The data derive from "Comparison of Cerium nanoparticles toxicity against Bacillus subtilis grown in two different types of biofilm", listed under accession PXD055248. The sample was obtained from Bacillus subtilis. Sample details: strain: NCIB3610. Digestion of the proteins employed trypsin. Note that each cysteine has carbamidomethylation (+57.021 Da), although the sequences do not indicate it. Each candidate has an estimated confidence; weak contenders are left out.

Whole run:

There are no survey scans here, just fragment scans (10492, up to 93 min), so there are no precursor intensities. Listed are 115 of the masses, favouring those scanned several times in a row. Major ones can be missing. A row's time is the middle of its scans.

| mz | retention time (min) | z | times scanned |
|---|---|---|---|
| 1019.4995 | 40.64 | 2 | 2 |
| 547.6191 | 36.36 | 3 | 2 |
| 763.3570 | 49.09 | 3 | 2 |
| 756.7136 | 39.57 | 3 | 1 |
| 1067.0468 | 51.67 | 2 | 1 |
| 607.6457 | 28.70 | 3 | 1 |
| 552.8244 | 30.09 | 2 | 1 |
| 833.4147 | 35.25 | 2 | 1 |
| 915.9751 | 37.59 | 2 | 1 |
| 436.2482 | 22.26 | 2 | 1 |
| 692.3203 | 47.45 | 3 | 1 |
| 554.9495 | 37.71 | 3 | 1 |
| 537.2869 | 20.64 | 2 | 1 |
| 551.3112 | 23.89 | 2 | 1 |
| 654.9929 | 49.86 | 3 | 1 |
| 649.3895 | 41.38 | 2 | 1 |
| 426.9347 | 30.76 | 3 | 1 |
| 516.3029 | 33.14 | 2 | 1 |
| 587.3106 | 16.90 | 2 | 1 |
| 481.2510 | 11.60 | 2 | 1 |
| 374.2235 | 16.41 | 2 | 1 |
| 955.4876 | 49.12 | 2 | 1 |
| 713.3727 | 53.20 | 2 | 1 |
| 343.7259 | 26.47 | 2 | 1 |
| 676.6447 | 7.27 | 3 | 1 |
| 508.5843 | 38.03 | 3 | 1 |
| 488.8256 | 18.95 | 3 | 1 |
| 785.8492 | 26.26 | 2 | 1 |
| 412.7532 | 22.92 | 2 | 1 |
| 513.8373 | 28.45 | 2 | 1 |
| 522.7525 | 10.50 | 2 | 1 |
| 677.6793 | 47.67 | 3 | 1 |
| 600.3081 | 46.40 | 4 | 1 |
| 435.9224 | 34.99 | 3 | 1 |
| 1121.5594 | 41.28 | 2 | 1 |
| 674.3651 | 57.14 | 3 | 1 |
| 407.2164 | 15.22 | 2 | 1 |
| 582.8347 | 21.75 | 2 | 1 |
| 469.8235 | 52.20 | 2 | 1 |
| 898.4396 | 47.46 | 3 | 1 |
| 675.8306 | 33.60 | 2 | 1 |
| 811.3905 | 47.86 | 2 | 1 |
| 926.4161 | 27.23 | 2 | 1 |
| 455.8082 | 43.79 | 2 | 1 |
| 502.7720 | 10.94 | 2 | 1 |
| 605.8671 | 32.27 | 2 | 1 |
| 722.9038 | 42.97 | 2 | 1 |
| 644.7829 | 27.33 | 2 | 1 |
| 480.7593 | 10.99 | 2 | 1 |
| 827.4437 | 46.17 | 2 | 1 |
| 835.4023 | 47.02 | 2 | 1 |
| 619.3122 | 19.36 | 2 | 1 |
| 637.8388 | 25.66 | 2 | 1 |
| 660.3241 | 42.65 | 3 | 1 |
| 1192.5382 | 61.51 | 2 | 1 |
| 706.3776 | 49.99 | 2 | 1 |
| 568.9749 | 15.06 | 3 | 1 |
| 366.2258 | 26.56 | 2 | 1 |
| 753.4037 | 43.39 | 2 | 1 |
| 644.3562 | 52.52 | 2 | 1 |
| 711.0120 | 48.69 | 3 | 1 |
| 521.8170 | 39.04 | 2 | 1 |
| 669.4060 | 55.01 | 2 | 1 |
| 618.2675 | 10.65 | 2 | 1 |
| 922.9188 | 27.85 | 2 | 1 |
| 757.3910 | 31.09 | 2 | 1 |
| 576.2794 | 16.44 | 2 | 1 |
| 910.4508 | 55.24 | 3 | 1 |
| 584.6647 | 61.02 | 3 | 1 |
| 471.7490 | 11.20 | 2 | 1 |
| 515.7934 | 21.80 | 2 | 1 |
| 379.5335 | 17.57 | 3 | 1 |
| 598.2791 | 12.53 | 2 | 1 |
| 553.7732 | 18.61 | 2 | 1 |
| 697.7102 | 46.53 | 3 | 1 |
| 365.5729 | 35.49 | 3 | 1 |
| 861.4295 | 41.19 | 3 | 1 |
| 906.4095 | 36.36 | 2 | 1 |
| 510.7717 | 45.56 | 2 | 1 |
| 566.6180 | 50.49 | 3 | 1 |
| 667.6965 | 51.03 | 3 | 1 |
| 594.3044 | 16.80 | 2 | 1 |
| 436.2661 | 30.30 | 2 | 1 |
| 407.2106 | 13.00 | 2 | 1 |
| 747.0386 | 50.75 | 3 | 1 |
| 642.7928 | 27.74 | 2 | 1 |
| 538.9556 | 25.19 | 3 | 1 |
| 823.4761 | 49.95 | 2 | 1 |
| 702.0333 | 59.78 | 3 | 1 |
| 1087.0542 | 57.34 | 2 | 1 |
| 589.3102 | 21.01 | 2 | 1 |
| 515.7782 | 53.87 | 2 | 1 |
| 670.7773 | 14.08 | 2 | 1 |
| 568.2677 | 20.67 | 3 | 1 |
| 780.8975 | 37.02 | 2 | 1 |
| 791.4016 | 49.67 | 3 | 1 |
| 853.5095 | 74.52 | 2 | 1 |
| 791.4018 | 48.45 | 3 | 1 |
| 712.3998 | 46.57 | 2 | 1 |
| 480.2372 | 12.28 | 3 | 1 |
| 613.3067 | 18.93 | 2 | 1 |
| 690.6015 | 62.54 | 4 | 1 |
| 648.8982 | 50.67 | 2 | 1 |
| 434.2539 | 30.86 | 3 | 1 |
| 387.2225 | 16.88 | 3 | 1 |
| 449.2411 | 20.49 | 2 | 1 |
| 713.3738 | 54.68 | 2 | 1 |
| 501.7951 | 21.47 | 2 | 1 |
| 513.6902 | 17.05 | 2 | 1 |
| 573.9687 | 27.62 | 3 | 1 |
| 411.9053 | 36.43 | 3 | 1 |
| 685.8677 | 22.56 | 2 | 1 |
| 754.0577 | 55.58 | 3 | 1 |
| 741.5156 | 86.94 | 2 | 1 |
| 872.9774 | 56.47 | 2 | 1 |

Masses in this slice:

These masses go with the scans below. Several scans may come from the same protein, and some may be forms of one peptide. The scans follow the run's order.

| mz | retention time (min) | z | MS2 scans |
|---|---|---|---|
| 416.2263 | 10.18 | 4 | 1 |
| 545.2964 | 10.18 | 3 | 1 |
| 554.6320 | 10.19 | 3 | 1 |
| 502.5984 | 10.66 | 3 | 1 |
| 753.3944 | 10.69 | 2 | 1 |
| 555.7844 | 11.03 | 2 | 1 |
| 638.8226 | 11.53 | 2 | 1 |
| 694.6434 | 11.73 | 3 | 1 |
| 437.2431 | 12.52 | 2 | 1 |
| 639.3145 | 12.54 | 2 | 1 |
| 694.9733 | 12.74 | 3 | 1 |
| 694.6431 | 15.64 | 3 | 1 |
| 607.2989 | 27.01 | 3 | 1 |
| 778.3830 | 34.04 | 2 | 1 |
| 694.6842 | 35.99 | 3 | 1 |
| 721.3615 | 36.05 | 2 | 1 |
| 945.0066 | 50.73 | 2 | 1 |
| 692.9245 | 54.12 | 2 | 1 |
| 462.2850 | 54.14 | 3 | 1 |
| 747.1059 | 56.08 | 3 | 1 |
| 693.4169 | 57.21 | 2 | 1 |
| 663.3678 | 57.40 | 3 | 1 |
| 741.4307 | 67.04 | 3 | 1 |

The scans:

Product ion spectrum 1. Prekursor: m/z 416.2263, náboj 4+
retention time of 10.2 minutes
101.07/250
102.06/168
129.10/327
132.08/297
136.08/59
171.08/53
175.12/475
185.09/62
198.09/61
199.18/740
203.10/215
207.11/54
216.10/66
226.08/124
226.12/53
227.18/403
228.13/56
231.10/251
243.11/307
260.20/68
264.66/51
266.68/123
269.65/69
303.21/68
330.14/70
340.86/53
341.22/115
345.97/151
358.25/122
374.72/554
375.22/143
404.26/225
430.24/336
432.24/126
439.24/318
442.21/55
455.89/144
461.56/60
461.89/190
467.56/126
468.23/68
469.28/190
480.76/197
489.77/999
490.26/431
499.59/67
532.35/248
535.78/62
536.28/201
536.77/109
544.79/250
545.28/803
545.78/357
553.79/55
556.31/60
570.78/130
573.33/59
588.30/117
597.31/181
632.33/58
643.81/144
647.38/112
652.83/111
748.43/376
Ranked matches:
#1 LLNQSQTETDKTKR [almost certain]
Source protein: Oligopeptide-binding protein OppA (oppA, P24141)
Peaks accounted for: y1+ = 175.12, y2+ = 303.21, y3+ = 404.26, y4+ = 532.35, y4++ = 266.68, y5+ = 647.38, y6+ = 748.43, y6++ = 374.72, y7++ = 439.24, y8++ = 489.77, y9++ = 553.79, y10++ = 597.31, b2+ = 227.18, b3+ = 341.22, b4+ = 469.28, b5+ = 556.31, y7-H2O++ = 430.24, y8-H2O++ = 480.76, y9-H2O++ = 544.79, y9-NH3++ = 545.28, y10-H2O++ = 588.30, y11-NH3++ = 652.83, a2+ = 199.18, int. QS-H2O = 198.09, int. TE-CO = 203.10, int. QS = 216.10, int. LN = 228.13, int. TE = 231.10, int. NQ = 243.11, int. NQS = 330.14, Q immonium = 101.07, E immonium = 102.06

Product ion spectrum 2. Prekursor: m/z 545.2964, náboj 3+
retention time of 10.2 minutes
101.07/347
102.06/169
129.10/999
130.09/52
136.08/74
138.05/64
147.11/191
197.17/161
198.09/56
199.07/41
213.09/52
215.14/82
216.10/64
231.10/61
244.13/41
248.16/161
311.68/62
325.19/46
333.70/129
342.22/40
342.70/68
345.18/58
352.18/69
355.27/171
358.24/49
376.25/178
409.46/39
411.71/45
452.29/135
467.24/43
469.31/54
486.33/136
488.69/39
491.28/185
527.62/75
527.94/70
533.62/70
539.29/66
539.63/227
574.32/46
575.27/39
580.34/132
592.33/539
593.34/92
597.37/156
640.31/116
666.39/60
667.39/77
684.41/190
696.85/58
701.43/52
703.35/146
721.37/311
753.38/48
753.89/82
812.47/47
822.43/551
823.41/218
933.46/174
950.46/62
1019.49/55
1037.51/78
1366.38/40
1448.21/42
Ranked matches:
#1 KLLNQSQTETDKTK [almost certain]
Source protein: Oligopeptide-binding protein OppA (oppA, P24141)
Peaks accounted for: y1+ = 147.11, y2+ = 248.16, y3+ = 376.25, y4+ = 491.28, y5+ = 592.33, y6+ = 721.37, y7+ = 822.43, y7++ = 411.71, y9+ = 1037.51, y11++ = 640.31, y12++ = 696.85, y13++ = 753.38, b3+ = 355.27, b4+ = 469.31, b5+ = 597.37, b6+ = 684.41, b6++ = 342.70, b7+ = 812.47, y1-H2O+ = 129.10, y1-NH3+ = 130.09, y3-H2O+ = 358.24, y5-H2O+ = 574.32, y6-H2O+ = 703.35, y6-H2O++ = 352.18, y8-NH3+ = 933.46, y8-NH3++ = 467.24, y9-H2O+ = 1019.49, b4-NH3+ = 452.29, b5-NH3+ = 580.34, b6-H2O+ = 666.39, b6-NH3+ = 667.39, b6-H2O++ = 333.70, prec-H2O+++ = 539.29, prec-NH3+++ = 539.63, int. QS-H2O = 198.09, int. TE-H2O = 213.09, int. QS = 216.10, int. TE = 231.10, int. DK = 244.13, int. TDK = 345.18, Q immonium = 101.07, E immonium = 102.06

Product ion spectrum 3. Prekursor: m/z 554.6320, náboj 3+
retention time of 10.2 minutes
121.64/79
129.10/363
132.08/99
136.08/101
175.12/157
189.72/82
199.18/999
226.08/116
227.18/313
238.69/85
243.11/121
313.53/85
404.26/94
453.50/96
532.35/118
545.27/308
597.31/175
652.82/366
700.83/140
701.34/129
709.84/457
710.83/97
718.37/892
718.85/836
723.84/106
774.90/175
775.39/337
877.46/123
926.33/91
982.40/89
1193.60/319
The same neutral mass as scan 1, in a different charge state and at about the same time. Shared peaks include that scan's b2+, y1+, y3+, y4+ and y10++.
Ranked matches:
#1 LLNQSQTETDKTKR [almost certain]
Source protein: Oligopeptide-binding protein OppA (oppA, P24141)
Peaks accounted for: y1+ = 175.12, y3+ = 404.26, y4+ = 532.35, y7+ = 877.46, y10+ = 1193.60, y10++ = 597.31, y12++ = 718.37, y13++ = 774.90, b2+ = 227.18, y9-NH3++ = 545.27, y11-NH3++ = 652.82, y12-NH3++ = 709.84, a2+ = 199.18, int. NQ = 243.11

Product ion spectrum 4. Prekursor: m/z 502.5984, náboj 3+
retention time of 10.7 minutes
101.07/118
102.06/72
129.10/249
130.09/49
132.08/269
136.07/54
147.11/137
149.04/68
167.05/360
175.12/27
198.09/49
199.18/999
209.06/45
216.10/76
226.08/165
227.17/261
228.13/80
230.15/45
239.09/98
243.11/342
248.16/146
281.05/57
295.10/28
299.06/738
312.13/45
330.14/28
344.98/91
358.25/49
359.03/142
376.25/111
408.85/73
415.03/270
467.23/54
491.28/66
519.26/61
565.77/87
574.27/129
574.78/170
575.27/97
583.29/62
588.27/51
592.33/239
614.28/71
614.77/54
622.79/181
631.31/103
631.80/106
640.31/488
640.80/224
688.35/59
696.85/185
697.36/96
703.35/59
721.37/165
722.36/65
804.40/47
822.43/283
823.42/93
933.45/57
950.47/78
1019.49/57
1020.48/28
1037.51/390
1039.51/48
Against scan 2, the neutral mass is about 128.09 Da lighter. Shared peaks include scan 2's y3+, y4+, y5+, y6+, y7+, y9+, y11++ and y12++. Moved by the same mass: scan 2's b3+ to 227.17 (b2+ here).
Ranked matches:
#1 LLNQSQTETDKTK [almost certain]
Source protein: Oligopeptide-binding protein OppA (oppA, P24141)
Peaks accounted for: y1+ = 147.11, y2+ = 248.16, y3+ = 376.25, y4+ = 491.28, y5+ = 592.33, y6+ = 721.37, y7+ = 822.43, y8+ = 950.47, y9+ = 1037.51, y9++ = 519.26, y10++ = 583.29, y11++ = 640.31, y12++ = 696.85, b2+ = 227.17, y1-H2O+ = 129.10, y1-NH3+ = 130.09, y2-H2O+ = 230.15, y3-H2O+ = 358.25, y6-H2O+ = 703.35, y7-H2O+ = 804.40, y8-NH3+ = 933.45, y8-NH3++ = 467.23, y9-H2O+ = 1019.49, y9-NH3+ = 1020.48, y10-H2O++ = 574.27, y10-NH3++ = 574.78, y11-H2O++ = 631.31, y11-NH3++ = 631.80, y12-NH3++ = 688.35, a2+ = 199.18, int. QS-H2O = 198.09, int. QS = 216.10, int. LN = 228.13, int. NQ = 243.11, int. NQS-H2O = 312.13, int. NQS = 330.14, Q immonium = 101.07, E immonium = 102.06

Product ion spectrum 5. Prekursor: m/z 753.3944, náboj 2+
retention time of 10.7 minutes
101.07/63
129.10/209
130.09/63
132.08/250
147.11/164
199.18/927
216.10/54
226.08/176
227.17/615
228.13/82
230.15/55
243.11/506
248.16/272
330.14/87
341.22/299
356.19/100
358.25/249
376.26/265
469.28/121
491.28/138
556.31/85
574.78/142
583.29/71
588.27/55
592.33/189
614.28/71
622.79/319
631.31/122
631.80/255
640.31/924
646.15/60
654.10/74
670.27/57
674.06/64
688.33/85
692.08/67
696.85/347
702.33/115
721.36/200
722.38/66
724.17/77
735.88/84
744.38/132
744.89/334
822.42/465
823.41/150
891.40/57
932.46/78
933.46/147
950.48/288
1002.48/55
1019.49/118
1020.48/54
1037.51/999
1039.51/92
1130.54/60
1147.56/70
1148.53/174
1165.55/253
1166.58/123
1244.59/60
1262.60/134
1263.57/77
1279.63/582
The same neutral mass as scan 4, in a different charge state and at about the same time. Shared peaks include that scan's y5+, y6+, y7+, y8+, y9+, y10++, y11++ and y12++.
Ranked matches:
#1 LLNQSQTETDKTK [almost certain]
Source protein: Oligopeptide-binding protein OppA (oppA, P24141)
Peaks accounted for: y1+ = 147.11, y2+ = 248.16, y3+ = 376.26, y4+ = 491.28, y5+ = 592.33, y6+ = 721.36, y7+ = 822.42, y8+ = 950.48, y9+ = 1037.51, y10+ = 1165.55, y10++ = 583.29, y11+ = 1279.63, y11++ = 640.31, y12++ = 696.85, b2+ = 227.17, b3+ = 341.22, b4+ = 469.28, b5+ = 556.31, b10+ = 1130.54, y1-H2O+ = 129.10, y1-NH3+ = 130.09, y2-H2O+ = 230.15, y3-H2O+ = 358.25, y8-H2O+ = 932.46, y8-NH3+ = 933.46, y9-H2O+ = 1019.49, y9-NH3+ = 1020.48, y10-H2O+ = 1147.56, y10-NH3+ = 1148.53, y10-NH3++ = 574.78, y11-NH3+ = 1262.60, y11-H2O++ = 631.31, y11-NH3++ = 631.80, y12-NH3++ = 688.33, a2+ = 199.18, prec-H2O++ = 744.38, prec-NH3++ = 744.89, int. QS = 216.10, int. LN = 228.13, int. NQ = 243.11, int. NQS = 330.14, int. LNQ = 356.19, Q immonium = 101.07

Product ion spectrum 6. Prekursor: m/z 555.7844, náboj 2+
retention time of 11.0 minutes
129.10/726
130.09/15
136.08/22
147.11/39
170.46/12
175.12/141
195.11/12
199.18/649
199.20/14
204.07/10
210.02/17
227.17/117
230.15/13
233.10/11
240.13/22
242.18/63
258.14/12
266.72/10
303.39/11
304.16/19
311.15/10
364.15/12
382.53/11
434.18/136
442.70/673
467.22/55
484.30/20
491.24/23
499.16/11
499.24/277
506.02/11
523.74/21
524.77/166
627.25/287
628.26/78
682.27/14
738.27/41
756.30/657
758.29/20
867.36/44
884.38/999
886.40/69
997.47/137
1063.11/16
Ranked matches:
#1 IIKECYER [almost certain]
Source protein: ATP-dependent zinc metalloprotease FtsH (ftsH, P37476)
Peaks accounted for: y1+ = 175.12, y2+ = 304.16, y3+ = 467.22, y4+ = 627.25, y5+ = 756.30, y6+ = 884.38, y6++ = 442.70, y7+ = 997.47, y7++ = 499.24, b2+ = 227.17, b4+ = 484.30, y5-H2O+ = 738.27, y6-NH3+ = 867.36, y6-NH3++ = 434.18, a2+ = 199.18, int. KE-CO = 230.15, int. KE-H2O = 240.13, int. IK = 242.18, int. KE = 258.14, Y immonium = 136.08

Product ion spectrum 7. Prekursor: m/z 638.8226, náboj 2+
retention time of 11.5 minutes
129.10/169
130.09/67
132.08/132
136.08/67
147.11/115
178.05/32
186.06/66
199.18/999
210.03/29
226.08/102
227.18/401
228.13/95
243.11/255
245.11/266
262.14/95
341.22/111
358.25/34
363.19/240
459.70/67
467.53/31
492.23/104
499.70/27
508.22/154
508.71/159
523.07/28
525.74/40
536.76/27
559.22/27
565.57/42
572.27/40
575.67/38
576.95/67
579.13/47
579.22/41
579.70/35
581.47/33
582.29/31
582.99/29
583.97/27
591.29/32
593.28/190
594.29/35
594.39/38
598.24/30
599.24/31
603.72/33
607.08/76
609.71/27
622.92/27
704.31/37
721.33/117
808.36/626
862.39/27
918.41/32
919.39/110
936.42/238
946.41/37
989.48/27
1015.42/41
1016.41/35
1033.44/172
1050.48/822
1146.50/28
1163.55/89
Against scan 4, this peptide measures about 229.14 Da lighter. The peaks in common include that scan's b2+ and y1+. Shifted by that mass: scan 4's y4+ to 262.14 (y2+ here), y5+ to 363.19 (y3+ here), y6+ to 492.23 (y4+ here), y7+ to 593.28 (y5+ here), y8+ to 721.33 (y6+ here).
Ranked matches:
#1 LLNQSQTETDK [almost certain]
Source protein: Oligopeptide-binding protein OppA (oppA, P24141)
Peaks accounted for: y1+ = 147.11, y2+ = 262.14, y3+ = 363.19, y4+ = 492.23, y5+ = 593.28, y6+ = 721.33, y7+ = 808.36, y8+ = 936.42, y9+ = 1050.48, y9++ = 525.74, y10+ = 1163.55, y10++ = 582.29, b2+ = 227.18, b3+ = 341.22, y1-H2O+ = 129.10, y1-NH3+ = 130.09, y2-NH3+ = 245.11, y6-NH3+ = 704.31, y8-H2O+ = 918.41, y8-NH3+ = 919.39, y8-H2O++ = 459.70, y9-NH3+ = 1033.44, a2+ = 199.18, int. LN = 228.13, int. NQ = 243.11

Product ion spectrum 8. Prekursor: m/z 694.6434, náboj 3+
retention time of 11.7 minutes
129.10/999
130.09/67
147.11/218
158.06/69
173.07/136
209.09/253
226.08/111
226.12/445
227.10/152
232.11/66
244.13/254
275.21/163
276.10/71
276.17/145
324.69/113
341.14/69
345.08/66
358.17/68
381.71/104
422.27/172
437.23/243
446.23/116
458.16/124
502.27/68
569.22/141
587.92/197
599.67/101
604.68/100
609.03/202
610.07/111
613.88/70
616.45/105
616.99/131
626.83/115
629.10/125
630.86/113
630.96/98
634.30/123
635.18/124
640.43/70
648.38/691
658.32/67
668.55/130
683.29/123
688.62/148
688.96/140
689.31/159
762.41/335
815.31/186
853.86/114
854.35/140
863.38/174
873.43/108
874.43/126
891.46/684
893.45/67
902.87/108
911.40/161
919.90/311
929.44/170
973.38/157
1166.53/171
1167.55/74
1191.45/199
Ranked matches:
#1 DKNGGNNDTGW[+31.9898]ENPEFKK [highly likely]
Source protein: Oligopeptide-binding protein OppA (oppA, P24141)
Peaks accounted for: y1+ = 147.11, y2+ = 275.21, y3+ = 422.27, y5+ = 648.38, y5++ = 324.69, y6+ = 762.41, y6++ = 381.71, y7+ = 891.46, y7++ = 446.23, y9+ = 1166.53, y10++ = 634.30, y16++ = 919.90, b2+ = 244.13, b3+ = 358.17, b11+ = 1191.45, y1-H2O+ = 129.10, y1-NH3+ = 130.09, y7-NH3+ = 874.43, y7-H2O++ = 437.23, y15-H2O++ = 853.86, y15-NH3++ = 854.35, y16-NH3++ = 911.40, b2-H2O+ = 226.12, b2-NH3+ = 227.10, b3-NH3+ = 341.14, b6-NH3+ = 569.22, b7-NH3+ = 683.29, prec-NH3+++ = 688.96, int. FK = 276.17, int. PEFK = 502.27

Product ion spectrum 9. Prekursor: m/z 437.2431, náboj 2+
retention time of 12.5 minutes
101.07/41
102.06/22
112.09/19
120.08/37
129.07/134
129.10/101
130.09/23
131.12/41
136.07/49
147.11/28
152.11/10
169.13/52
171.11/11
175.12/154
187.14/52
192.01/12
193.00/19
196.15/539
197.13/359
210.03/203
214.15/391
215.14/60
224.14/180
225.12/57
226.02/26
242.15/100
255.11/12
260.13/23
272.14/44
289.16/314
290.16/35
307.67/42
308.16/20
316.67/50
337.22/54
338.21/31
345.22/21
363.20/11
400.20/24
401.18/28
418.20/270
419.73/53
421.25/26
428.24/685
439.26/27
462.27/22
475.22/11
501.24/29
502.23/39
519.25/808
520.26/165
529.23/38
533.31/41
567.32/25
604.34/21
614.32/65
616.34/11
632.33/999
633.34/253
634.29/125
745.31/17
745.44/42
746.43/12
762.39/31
Ranked matches:
#1 QILTENR [almost certain]
Source protein: ATP-dependent zinc metalloprotease FtsH (ftsH, P37476)
Peaks accounted for: y1+ = 175.12, y2+ = 289.16, y3+ = 418.20, y4+ = 519.25, y4++ = 260.13, y5+ = 632.33, y5++ = 316.67, b2+ = 242.15, y2-NH3+ = 272.14, y3-H2O+ = 400.20, y3-NH3+ = 401.18, y4-H2O+ = 501.24, y4-NH3+ = 502.23, y5-H2O+ = 614.32, y5-H2O++ = 307.67, y5-NH3++ = 308.16, b2-H2O+ = 224.14, b2-NH3+ = 225.12, b3-H2O+ = 337.22, b3-NH3+ = 338.21, b4-NH3+ = 439.26, b5-H2O+ = 567.32, a1+ = 101.07, a2+ = 214.15, prec-H2O++ = 428.24, int. LT-CO = 187.14, int. LT-H2O = 197.13, int. LT = 215.14, E immonium = 102.06, R-NH3 immonium = 112.09

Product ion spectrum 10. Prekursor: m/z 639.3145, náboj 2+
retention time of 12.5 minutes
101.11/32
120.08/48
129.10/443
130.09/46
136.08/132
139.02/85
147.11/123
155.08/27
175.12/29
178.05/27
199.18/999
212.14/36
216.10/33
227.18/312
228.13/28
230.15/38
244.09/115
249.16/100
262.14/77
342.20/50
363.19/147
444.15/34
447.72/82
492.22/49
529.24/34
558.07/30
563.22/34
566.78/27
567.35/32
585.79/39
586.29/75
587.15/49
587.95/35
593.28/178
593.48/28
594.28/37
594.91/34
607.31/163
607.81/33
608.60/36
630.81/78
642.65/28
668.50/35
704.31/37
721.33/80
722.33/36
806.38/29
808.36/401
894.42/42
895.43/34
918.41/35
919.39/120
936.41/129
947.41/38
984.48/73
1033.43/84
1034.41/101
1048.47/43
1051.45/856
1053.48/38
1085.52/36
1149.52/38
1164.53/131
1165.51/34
Against scan 7, the neutral mass is about 0.98 Da heavier. Recurring here: that scan's y1+, y2+, y3+, y4+, y5+, y6+, y7+ and y8+. Shifted by that mass: scan 7's b3+ to 342.20, y9+ to 1051.45, y10+ to 1164.53.
Ranked matches:
#1 LLN[+0.9840]QSQTETDK [almost certain]
Source protein: Oligopeptide-binding protein OppA (oppA, P24141)
Peaks accounted for: y1+ = 147.11, y2+ = 262.14, y3+ = 363.19, y4+ = 492.22, y5+ = 593.28, y6+ = 721.33, y7+ = 808.36, y8+ = 936.41, y9+ = 1051.45, y10+ = 1164.53, b2+ = 227.18, b3+ = 342.20, y1-H2O+ = 129.10, y1-NH3+ = 130.09, y6-NH3+ = 704.31, y8-H2O+ = 918.41, y8-NH3+ = 919.39, y9-H2O+ = 1033.43, y9-NH3+ = 1034.41, a2+ = 199.18, int. QS = 216.10, K immonium = 101.11

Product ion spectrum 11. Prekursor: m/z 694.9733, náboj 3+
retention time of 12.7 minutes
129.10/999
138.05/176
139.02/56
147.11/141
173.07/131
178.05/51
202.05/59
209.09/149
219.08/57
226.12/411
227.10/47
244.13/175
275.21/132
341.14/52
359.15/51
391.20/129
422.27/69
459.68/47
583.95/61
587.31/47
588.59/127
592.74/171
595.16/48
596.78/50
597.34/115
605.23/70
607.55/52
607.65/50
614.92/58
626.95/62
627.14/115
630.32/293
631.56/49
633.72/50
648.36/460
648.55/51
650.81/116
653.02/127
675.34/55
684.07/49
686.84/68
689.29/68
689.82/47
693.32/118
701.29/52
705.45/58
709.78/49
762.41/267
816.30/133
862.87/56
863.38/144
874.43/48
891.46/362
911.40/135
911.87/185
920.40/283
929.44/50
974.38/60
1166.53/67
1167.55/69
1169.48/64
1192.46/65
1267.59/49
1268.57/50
Ranked matches:
#1 DKDGGNNDTGW[+31.9898]ENPEFKK [highly likely]
Source protein: Oligopeptide-binding protein OppA (oppA, P24141) (or a close relative)
Peaks accounted for: y1+ = 147.11, y2+ = 275.21, y3+ = 422.27, y5+ = 648.36, y6+ = 762.41, y7+ = 891.46, y9+ = 1166.53, y10+ = 1267.59, y15++ = 862.87, y16++ = 920.40, b2+ = 244.13, b3+ = 359.15, b7+ = 701.29, b8+ = 816.30, b10+ = 974.38, b11+ = 1192.46, y1-H2O+ = 129.10, y7-NH3+ = 874.43, y16-H2O++ = 911.40, y16-NH3++ = 911.87, b2-H2O+ = 226.12, b2-NH3+ = 227.10, prec-NH3+++ = 689.29

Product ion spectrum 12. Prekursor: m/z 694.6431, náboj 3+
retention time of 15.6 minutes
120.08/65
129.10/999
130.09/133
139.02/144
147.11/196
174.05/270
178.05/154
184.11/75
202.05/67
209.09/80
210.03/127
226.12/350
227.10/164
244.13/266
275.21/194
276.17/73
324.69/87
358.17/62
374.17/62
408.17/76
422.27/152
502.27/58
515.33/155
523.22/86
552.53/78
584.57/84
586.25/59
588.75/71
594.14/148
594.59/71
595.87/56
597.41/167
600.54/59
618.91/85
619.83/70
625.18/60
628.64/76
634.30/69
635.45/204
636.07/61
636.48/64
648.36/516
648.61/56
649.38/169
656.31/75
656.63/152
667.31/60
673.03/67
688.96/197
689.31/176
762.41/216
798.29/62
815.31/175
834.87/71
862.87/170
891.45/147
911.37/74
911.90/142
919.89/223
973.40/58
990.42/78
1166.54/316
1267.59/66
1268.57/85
The same precursor as scan 8, but 4 min later. Shared peaks include that scan's y3+, y5+, y5++, y6+, y7+, y9+, y10++ and y16++.
Ranked matches:
#1 DKNGGNNDTGW[+31.9898]ENPEFKK [highly likely]
Source protein: Oligopeptide-binding protein OppA (oppA, P24141)
Peaks accounted for: y1+ = 147.11, y2+ = 275.21, y3+ = 422.27, y5+ = 648.36, y5++ = 324.69, y6+ = 762.41, y7+ = 891.45, y9+ = 1166.54, y10+ = 1267.59, y10++ = 634.30, y15++ = 862.87, y16++ = 919.89, b2+ = 244.13, b3+ = 358.17, b6+ = 586.25, b8+ = 815.31, b8++ = 408.17, b10+ = 973.40, y1-H2O+ = 129.10, y1-NH3+ = 130.09, y16-NH3++ = 911.37, b2-H2O+ = 226.12, b2-NH3+ = 227.10, b8-NH3+ = 798.29, prec-NH3+++ = 688.96, int. FK = 276.17, int. PEF = 374.17, F immonium = 120.08

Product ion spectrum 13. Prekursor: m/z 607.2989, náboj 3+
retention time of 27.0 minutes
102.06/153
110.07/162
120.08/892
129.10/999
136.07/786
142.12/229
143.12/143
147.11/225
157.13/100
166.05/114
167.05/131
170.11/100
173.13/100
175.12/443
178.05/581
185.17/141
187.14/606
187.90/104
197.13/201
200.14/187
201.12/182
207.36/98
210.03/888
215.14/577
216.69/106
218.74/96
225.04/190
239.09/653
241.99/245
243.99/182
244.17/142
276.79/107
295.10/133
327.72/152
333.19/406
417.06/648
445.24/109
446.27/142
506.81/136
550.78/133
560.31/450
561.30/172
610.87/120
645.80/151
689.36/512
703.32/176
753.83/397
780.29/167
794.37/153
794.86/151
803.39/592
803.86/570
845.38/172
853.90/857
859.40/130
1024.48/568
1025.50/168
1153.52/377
Ranked matches:
#1 ITVTDHESTFENIGTR [almost certain]
Source protein: 5-deoxy-glucuronate isomerase (iolB, P42413)
Peaks accounted for: y1+ = 175.12, y3+ = 333.19, y4+ = 446.27, y5+ = 560.31, y6+ = 689.36, y11++ = 645.80, y12++ = 703.32, y13++ = 753.83, y14++ = 803.39, y15++ = 853.90, b2+ = 215.14, y14-H2O++ = 794.37, y14-NH3++ = 794.86, y15-NH3++ = 845.38, b2-H2O+ = 197.13, a2+ = 187.14, E immonium = 102.06, H immonium = 110.07, F immonium = 120.08

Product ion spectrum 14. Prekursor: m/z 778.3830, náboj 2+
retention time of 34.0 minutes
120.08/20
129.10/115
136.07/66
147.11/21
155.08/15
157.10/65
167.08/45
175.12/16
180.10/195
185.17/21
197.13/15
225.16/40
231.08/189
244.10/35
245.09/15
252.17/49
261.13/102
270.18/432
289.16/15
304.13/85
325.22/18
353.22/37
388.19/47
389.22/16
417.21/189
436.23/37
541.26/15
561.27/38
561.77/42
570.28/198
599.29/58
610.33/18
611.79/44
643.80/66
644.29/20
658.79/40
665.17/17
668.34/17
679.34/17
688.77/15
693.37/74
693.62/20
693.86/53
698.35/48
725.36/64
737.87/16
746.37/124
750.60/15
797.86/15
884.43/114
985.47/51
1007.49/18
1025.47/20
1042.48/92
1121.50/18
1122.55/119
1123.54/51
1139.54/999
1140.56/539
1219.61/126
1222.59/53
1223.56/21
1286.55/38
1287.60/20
Ranked matches:
#1 GVIM[+15.9949]PGTGEVYFRN [almost certain]
Source protein: Oligopeptide-binding protein OppA (oppA, P24141)
Peaks accounted for: y2+ = 289.16, y3+ = 436.23, y4+ = 599.29, y5+ = 698.35, y7+ = 884.43, y8+ = 985.47, y9+ = 1042.48, y10+ = 1139.54, y10++ = 570.28, y11++ = 643.80, b2+ = 157.10, b3+ = 270.18, b4+ = 417.21, y9-NH3+ = 1025.47, y10-H2O++ = 561.27, y10-NH3++ = 561.77, y11-CH4SO+ = 1222.59, b3-H2O+ = 252.17, b4-CH4SO+ = 353.22, a2+ = 129.10, int. PG = 155.08, int. M[+15.9949]P = 245.09, int. IM[+15.9949] = 261.13, int. PGTGEV = 541.26, F immonium = 120.08, Y immonium = 136.07

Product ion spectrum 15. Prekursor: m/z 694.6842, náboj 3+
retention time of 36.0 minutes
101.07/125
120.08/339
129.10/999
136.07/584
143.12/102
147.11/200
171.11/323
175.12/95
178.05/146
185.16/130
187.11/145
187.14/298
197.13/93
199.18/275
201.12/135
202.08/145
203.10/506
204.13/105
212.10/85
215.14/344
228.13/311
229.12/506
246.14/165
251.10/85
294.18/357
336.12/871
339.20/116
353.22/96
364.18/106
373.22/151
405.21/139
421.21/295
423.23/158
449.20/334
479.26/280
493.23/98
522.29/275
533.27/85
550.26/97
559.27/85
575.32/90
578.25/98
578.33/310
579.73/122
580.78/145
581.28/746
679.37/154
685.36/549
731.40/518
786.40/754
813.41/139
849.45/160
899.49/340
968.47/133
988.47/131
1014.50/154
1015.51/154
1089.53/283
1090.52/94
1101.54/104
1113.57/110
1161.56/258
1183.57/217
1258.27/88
Ranked matches:
#1 LVHEVTTSNSDLTYVEFK [almost certain]
Source protein: 5-deoxy-glucuronate isomerase (iolB, P42413)
Peaks accounted for: y1+ = 147.11, y2+ = 294.18, y3+ = 423.23, y4+ = 522.29, y5+ = 685.36, y6+ = 786.40, y7+ = 899.49, y8+ = 1014.50, y9+ = 1101.54, b4+ = 479.26, b5+ = 578.33, b6+ = 679.37, b11+ = 1183.57, b17++ = 968.47, y1-H2O+ = 129.10, y3-H2O+ = 405.21, b8-H2O+ = 849.45, a2+ = 185.16, int. TYV = 364.18, int. DLTY = 493.23, F immonium = 120.08, Y immonium = 136.07, y8+ isotope = 1015.51

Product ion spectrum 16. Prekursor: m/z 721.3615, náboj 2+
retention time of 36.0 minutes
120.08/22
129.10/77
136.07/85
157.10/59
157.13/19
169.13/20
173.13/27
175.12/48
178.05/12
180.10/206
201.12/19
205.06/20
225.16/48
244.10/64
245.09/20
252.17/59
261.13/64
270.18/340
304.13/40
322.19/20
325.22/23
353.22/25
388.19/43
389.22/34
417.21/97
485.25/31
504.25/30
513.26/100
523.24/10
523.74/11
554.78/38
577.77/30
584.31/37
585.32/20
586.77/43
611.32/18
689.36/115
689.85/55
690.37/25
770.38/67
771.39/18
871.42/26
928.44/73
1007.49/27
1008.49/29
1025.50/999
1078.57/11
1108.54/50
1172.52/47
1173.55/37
Compared with scan 14, the neutral mass is about 114.04 Da lighter. Shared peaks include that scan's b2+, b3+ and b4+. Shifted by that mass: scan 14's y2+ to 175.12 (y1+ here), y3+ to 322.19 (y2+ here), y4+ to 485.25 (y3+ here), y5+ to 584.31 (y4+ here), y7+ to 770.38 (y6+ here).
Ranked matches:
#1 GVIM[+15.9949]PGTGEVYFR [almost certain]
Source protein: Oligopeptide-binding protein OppA (oppA, P24141)
Peaks accounted for: y1+ = 175.12, y2+ = 322.19, y3+ = 485.25, y4+ = 584.31, y6+ = 770.38, y7+ = 871.42, y8+ = 928.44, y9+ = 1025.50, y9++ = 513.26, y10+ = 1172.52, y10++ = 586.77, b2+ = 157.10, b3+ = 270.18, b4+ = 417.21, y9-H2O+ = 1007.49, y9-NH3+ = 1008.49, y9-H2O++ = 504.25, y10-CH4SO+ = 1108.54, y10-CH4SO++ = 554.78, y10-H2O++ = 577.77, b3-H2O+ = 252.17, b4-CH4SO+ = 353.22, a2+ = 129.10, prec-CH4SO++ = 689.36, int. M[+15.9949]P = 245.09, int. IM[+15.9949] = 261.13, F immonium = 120.08, Y immonium = 136.07

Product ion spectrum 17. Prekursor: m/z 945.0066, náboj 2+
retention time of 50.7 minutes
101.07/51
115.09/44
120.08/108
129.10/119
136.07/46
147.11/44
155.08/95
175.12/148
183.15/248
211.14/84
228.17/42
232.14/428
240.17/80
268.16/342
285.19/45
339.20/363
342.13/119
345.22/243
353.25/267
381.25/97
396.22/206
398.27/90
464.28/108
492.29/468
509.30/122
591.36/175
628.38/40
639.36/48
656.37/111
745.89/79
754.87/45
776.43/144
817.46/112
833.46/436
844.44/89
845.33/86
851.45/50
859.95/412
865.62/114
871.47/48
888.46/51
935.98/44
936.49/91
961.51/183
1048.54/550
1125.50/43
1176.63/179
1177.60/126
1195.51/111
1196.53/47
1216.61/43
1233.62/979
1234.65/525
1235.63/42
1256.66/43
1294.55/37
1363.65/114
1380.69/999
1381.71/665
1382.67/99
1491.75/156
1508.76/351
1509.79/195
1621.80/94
Ranked matches:
#1 LGPLQFGQSQGGQVFLGR [almost certain]
Source protein: ATP-dependent zinc metalloprotease FtsH (ftsH, P37476)
Peaks accounted for: y1+ = 175.12, y2+ = 232.14, y3+ = 345.22, y4+ = 492.29, y5+ = 591.36, y7+ = 776.43, y8+ = 833.46, y9+ = 961.51, y10+ = 1048.54, y11+ = 1176.63, y12+ = 1233.62, y13+ = 1380.69, y14+ = 1508.76, y14++ = 754.87, y16++ = 859.95, y17++ = 888.46, b3+ = 268.16, b4+ = 381.25, b5+ = 509.30, b6+ = 656.37, y12-NH3+ = 1216.61, y13-NH3+ = 1363.65, y14-NH3+ = 1491.75, y14-H2O++ = 745.89, y16-NH3++ = 851.45, b6-NH3+ = 639.36, a3+ = 240.17, a4+ = 353.25, prec-H2O++ = 935.98, prec-NH3++ = 936.49, int. GP = 155.08, int. PL-CO = 183.15, int. PL = 211.14, int. PLQ = 339.20, int. GPLQ = 396.22, Q immonium = 101.07, F immonium = 120.08

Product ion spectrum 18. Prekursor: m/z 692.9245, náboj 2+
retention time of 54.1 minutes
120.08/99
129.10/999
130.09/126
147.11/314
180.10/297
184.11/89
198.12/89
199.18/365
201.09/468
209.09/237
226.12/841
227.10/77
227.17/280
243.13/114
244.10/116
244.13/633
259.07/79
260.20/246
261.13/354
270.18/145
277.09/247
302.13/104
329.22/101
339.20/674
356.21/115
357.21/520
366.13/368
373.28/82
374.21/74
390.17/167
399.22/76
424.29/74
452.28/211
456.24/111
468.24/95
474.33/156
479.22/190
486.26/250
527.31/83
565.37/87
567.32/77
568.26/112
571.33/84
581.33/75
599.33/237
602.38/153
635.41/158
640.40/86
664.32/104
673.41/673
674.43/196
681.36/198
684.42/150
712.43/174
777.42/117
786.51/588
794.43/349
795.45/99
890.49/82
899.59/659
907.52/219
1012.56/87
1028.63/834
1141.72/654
Ranked matches:
#1 DKLELIAQTLLK [almost certain]
Source protein: ATP-dependent zinc metalloprotease FtsH (ftsH, P37476)
Peaks accounted for: y1+ = 147.11, y2+ = 260.20, y3+ = 373.28, y4+ = 474.33, y5+ = 602.38, y6+ = 673.41, y7+ = 786.51, y8+ = 899.59, y9+ = 1028.63, y10+ = 1141.72, y11++ = 635.41, b2+ = 244.13, b3+ = 357.21, b4+ = 486.26, b5+ = 599.33, b6+ = 712.43, b9+ = 1012.56, y1-H2O+ = 129.10, y1-NH3+ = 130.09, b2-H2O+ = 226.12, b2-NH3+ = 227.10, b3-H2O+ = 339.20, b4-H2O+ = 468.24, b5-H2O+ = 581.33, a3+ = 329.22, prec-NH3++ = 684.42, int. LI-CO = 199.18, int. LI = 227.17, int. LE = 243.13, int. LEL = 356.21

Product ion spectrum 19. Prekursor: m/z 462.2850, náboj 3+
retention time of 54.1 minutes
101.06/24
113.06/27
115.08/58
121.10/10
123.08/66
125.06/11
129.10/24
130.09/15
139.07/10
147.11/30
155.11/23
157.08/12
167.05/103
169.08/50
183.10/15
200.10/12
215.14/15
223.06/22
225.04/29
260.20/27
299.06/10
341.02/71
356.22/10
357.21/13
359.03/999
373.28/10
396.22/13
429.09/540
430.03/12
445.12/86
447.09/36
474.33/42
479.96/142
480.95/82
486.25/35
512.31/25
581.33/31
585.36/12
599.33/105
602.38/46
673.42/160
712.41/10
The same neutral mass as scan 18, at another charge and at about the same time. Recurring here: scan 18's b4+, b5+, y1+, y2+, y3+, y4+, y5+ and y6+.
Ranked matches:
#1 DKLELIAQTLLK [almost certain]
Source protein: ATP-dependent zinc metalloprotease FtsH (ftsH, P37476)
Peaks accounted for: y1+ = 147.11, y2+ = 260.20, y3+ = 373.28, y4+ = 474.33, y5+ = 602.38, y6+ = 673.42, b3+ = 357.21, b4+ = 486.25, b5+ = 599.33, b6+ = 712.41, y1-H2O+ = 129.10, y1-NH3+ = 130.09, y5-NH3+ = 585.36, b5-H2O+ = 581.33

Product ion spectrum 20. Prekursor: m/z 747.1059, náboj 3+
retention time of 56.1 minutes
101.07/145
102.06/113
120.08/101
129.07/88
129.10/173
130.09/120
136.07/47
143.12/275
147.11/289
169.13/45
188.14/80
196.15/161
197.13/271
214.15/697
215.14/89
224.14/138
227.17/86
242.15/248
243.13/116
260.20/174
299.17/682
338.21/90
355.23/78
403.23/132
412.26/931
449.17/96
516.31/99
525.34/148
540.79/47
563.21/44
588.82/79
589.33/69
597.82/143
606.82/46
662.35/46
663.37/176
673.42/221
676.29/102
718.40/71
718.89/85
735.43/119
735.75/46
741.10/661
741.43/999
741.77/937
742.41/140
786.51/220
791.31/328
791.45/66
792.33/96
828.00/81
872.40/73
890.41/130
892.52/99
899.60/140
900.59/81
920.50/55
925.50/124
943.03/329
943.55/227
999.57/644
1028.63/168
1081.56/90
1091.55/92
Relative to scan 18, this peptide measures about 854.46 Da heavier. Recurring here: that scan's y1+, y2+, y6+, y7+, y8+ and y9+.
Ranked matches:
#1 QILTENRDKLELIAQTLLK [almost certain]
Source protein: ATP-dependent zinc metalloprotease FtsH (ftsH, P37476)
Peaks accounted for: y1+ = 147.11, y2+ = 260.20, y6+ = 673.42, y7+ = 786.51, y8+ = 899.60, y9+ = 1028.63, y14++ = 828.00, y15++ = 892.52, y16++ = 943.03, y17++ = 999.57, b2+ = 242.15, b3+ = 355.23, y1-H2O+ = 129.10, y1-NH3+ = 130.09, b2-H2O+ = 224.14, b3-NH3+ = 338.21, b9-NH3+ = 1081.56, b9-H2O++ = 540.79, b10-NH3++ = 597.82, b11-NH3++ = 662.35, b12-H2O++ = 718.40, b12-NH3++ = 718.89, b16-NH3++ = 925.50, a1+ = 101.07, a2+ = 214.15, prec-H2O+++ = 741.10, prec-NH3+++ = 741.43, int. LT-H2O = 197.13, int. LT = 215.14, int. IL = 227.17, int. LE = 243.13, E immonium = 102.06

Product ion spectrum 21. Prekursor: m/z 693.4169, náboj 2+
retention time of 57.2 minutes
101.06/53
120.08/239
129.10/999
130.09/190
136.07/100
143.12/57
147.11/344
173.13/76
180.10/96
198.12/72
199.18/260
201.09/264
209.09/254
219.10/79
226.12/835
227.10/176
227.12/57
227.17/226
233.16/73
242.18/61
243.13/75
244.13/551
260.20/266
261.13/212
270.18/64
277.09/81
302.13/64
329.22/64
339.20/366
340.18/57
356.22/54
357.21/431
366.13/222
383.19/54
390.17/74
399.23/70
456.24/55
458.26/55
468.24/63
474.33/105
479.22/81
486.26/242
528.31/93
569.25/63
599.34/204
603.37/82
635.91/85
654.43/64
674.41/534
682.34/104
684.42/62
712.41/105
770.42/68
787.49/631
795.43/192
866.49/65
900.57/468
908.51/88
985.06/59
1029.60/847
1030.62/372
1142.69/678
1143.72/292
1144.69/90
Against scan 18, this peptide measures about 0.98 Da heavier. Shared peaks include scan 18's b2+, b3+, b4+, b5+, y1+, y2+ and y4+. Moved by the same mass: scan 18's y5+ to 603.37, y6+ to 674.41, y7+ to 787.49, y8+ to 900.57, y9+ to 1029.60.
Ranked matches:
#1 DKLELIAQ[+0.9840]TLLK [almost certain]
Source protein: ATP-dependent zinc metalloprotease FtsH (ftsH, P37476)
Peaks accounted for: y1+ = 147.11, y2+ = 260.20, y4+ = 474.33, y5+ = 603.37, y6+ = 674.41, y7+ = 787.49, y8+ = 900.57, y9+ = 1029.60, y10+ = 1142.69, y11++ = 635.91, b2+ = 244.13, b3+ = 357.21, b4+ = 486.26, b5+ = 599.34, b6+ = 712.41, y1-H2O+ = 129.10, y1-NH3+ = 130.09, b2-H2O+ = 226.12, b2-NH3+ = 227.10, b3-H2O+ = 339.20, b3-NH3+ = 340.18, b4-H2O+ = 468.24, a3+ = 329.22, a4+ = 458.26, prec-H2O++ = 684.42, int. LI-CO = 199.18, int. AQ[+0.9840] = 201.09, int. LI = 227.17, int. LE = 243.13, int. AQ[+0.9840]T = 302.13, int. LEL = 356.22, b2-H2O+ isotope = 227.12

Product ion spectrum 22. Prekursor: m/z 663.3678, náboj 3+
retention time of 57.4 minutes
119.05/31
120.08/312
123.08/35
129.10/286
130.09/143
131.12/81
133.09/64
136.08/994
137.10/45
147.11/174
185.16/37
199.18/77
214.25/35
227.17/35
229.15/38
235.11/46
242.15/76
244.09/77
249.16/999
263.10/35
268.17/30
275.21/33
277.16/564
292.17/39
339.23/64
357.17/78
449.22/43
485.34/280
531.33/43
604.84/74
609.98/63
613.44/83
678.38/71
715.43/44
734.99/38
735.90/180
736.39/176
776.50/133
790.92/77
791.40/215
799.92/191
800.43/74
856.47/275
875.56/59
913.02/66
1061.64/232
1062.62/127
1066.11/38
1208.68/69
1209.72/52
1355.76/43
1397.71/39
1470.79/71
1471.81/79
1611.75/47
Ranked matches:
#1 YLIQDFFGEVYKPLKK [almost certain]
Source protein: Peptide transporter CstA (cstA, P94532)
Peaks accounted for: y1+ = 147.11, y2+ = 275.21, y4+ = 485.34, y5+ = 613.44, y6+ = 776.50, y7+ = 875.56, y9+ = 1061.64, y9++ = 531.33, y10+ = 1208.68, y10++ = 604.84, y11+ = 1355.76, y11++ = 678.38, y12+ = 1470.79, y12++ = 735.90, y13++ = 799.92, y14++ = 856.47, y15++ = 913.02, b2+ = 277.16, y1-H2O+ = 129.10, y1-NH3+ = 130.09, y13-H2O++ = 790.92, y13-NH3++ = 791.40, a2+ = 249.16, int. DF-CO = 235.11, int. IQ = 242.15, int. QD = 244.09, int. DF = 263.10, int. YK = 292.17, int. IQD = 357.17, F immonium = 120.08, Y immonium = 136.08

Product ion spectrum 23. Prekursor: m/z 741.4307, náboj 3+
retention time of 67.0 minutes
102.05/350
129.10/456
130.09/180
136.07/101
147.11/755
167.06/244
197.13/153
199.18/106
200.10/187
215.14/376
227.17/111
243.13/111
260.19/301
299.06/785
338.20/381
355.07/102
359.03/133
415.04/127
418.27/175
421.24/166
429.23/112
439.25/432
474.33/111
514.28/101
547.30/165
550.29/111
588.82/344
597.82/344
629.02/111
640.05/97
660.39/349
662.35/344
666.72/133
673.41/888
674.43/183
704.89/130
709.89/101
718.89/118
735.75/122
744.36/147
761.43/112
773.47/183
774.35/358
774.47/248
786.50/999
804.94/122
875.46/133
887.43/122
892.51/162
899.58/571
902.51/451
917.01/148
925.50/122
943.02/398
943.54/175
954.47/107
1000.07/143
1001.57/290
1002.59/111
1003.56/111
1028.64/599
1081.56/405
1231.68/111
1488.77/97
Against scan 20, the neutral mass is about 17.03 Da lighter. Shared peaks include scan 20's y1+, y2+, y6+, y7+, y8+, y9+ and y15++. Moved by the same mass: scan 20's b3+ to 338.20.
Ranked matches:
#1 [-17.0265]-QILTENRDKLELIAQTLLK [almost certain]
Source protein: ATP-dependent zinc metalloprotease FtsH (ftsH, P37476)
Peaks accounted for: y1+ = 147.11, y2+ = 260.19, y4+ = 474.33, y6+ = 673.41, y7+ = 786.50, y8+ = 899.58, y9+ = 1028.64, y15++ = 892.51, y16+++ = 629.02, y17+++ = 666.72, b3+ = 338.20, b4+ = 439.25, b9+ = 1081.56, b10++ = 597.82, b11++ = 662.35, b12++ = 718.89, b16++ = 925.50, y1-H2O+ = 129.10, y1-NH3+ = 130.09, b4-H2O+ = 421.24, b5-H2O+ = 550.29, b10-H2O++ = 588.82, b12-H2O++ = 709.89, a2+ = 197.13, prec-NH3+++ = 735.75, int. IL-CO = 199.18, int. AQ = 200.10, int. LT = 215.14, int. IL = 227.17, E immonium = 102.05

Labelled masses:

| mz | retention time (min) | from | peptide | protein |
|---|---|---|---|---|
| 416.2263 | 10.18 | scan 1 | LLNQSQTETDKTKR | oppA |
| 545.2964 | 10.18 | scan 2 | KLLNQSQTETDKTK | oppA |
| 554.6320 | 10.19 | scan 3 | LLNQSQTETDKTKR | oppA |
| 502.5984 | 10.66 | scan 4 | LLNQSQTETDKTK | oppA |
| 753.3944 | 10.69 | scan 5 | LLNQSQTETDKTK | oppA |
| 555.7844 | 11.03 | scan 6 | IIKECYER | ftsH |
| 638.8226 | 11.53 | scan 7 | LLNQSQTETDK | oppA |
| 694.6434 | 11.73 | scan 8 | DKNGGNNDTGW[+31.9898]ENPEFKK | oppA |
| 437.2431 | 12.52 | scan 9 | QILTENR | ftsH |
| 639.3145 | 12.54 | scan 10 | LLN[+0.9840]QSQTETDK | oppA |
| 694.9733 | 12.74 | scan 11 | DKDGGNNDTGW[+31.9898]ENPEFKK | oppA (or a close relative) |
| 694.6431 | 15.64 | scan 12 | DKNGGNNDTGW[+31.9898]ENPEFKK | oppA |
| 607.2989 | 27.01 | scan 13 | ITVTDHESTFENIGTR | iolB |
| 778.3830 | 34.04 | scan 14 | GVIM[+15.9949]PGTGEVYFRN | oppA |
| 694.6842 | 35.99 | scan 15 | LVHEVTTSNSDLTYVEFK | iolB |
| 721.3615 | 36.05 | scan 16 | GVIM[+15.9949]PGTGEVYFR | oppA |
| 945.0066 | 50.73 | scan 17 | LGPLQFGQSQGGQVFLGR | ftsH |
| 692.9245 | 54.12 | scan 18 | DKLELIAQTLLK | ftsH |
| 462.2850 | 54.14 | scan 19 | DKLELIAQTLLK | ftsH |
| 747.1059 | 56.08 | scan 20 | QILTENRDKLELIAQTLLK | ftsH |
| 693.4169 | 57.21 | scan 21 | DKLELIAQ[+0.9840]TLLK | ftsH |
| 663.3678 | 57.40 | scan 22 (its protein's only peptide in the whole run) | YLIQDFFGEVYKPLKK | cstA (rests on one peptide) |
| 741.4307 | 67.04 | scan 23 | [-17.0265]-QILTENRDKLELIAQTLLK | ftsH |

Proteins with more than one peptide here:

- Scans 1, 2, 3, 4, 5, 7, 8, 10, 11, 12, 14 and 16: 8 peptides of Oligopeptide-binding protein OppA (oppA, P24141). These scans cover residues 462-493 and 528-541 of its 545 residues. 1 of the peptides could also come from a close relative.
- Scans 6, 9, 17, 18, 19, 20, 21 and 23: 5 peptides of ATP-dependent zinc metalloprotease FtsH (ftsH, P37476). These scans cover residues 520-537, 560-567 and 570-588 of its 637 residues.
- Scans 13 and 15: 2 peptides of 5-deoxy-glucuronate isomerase (iolB, P42413). These scans cover residues 19-36 and 64-79 of its 271 residues.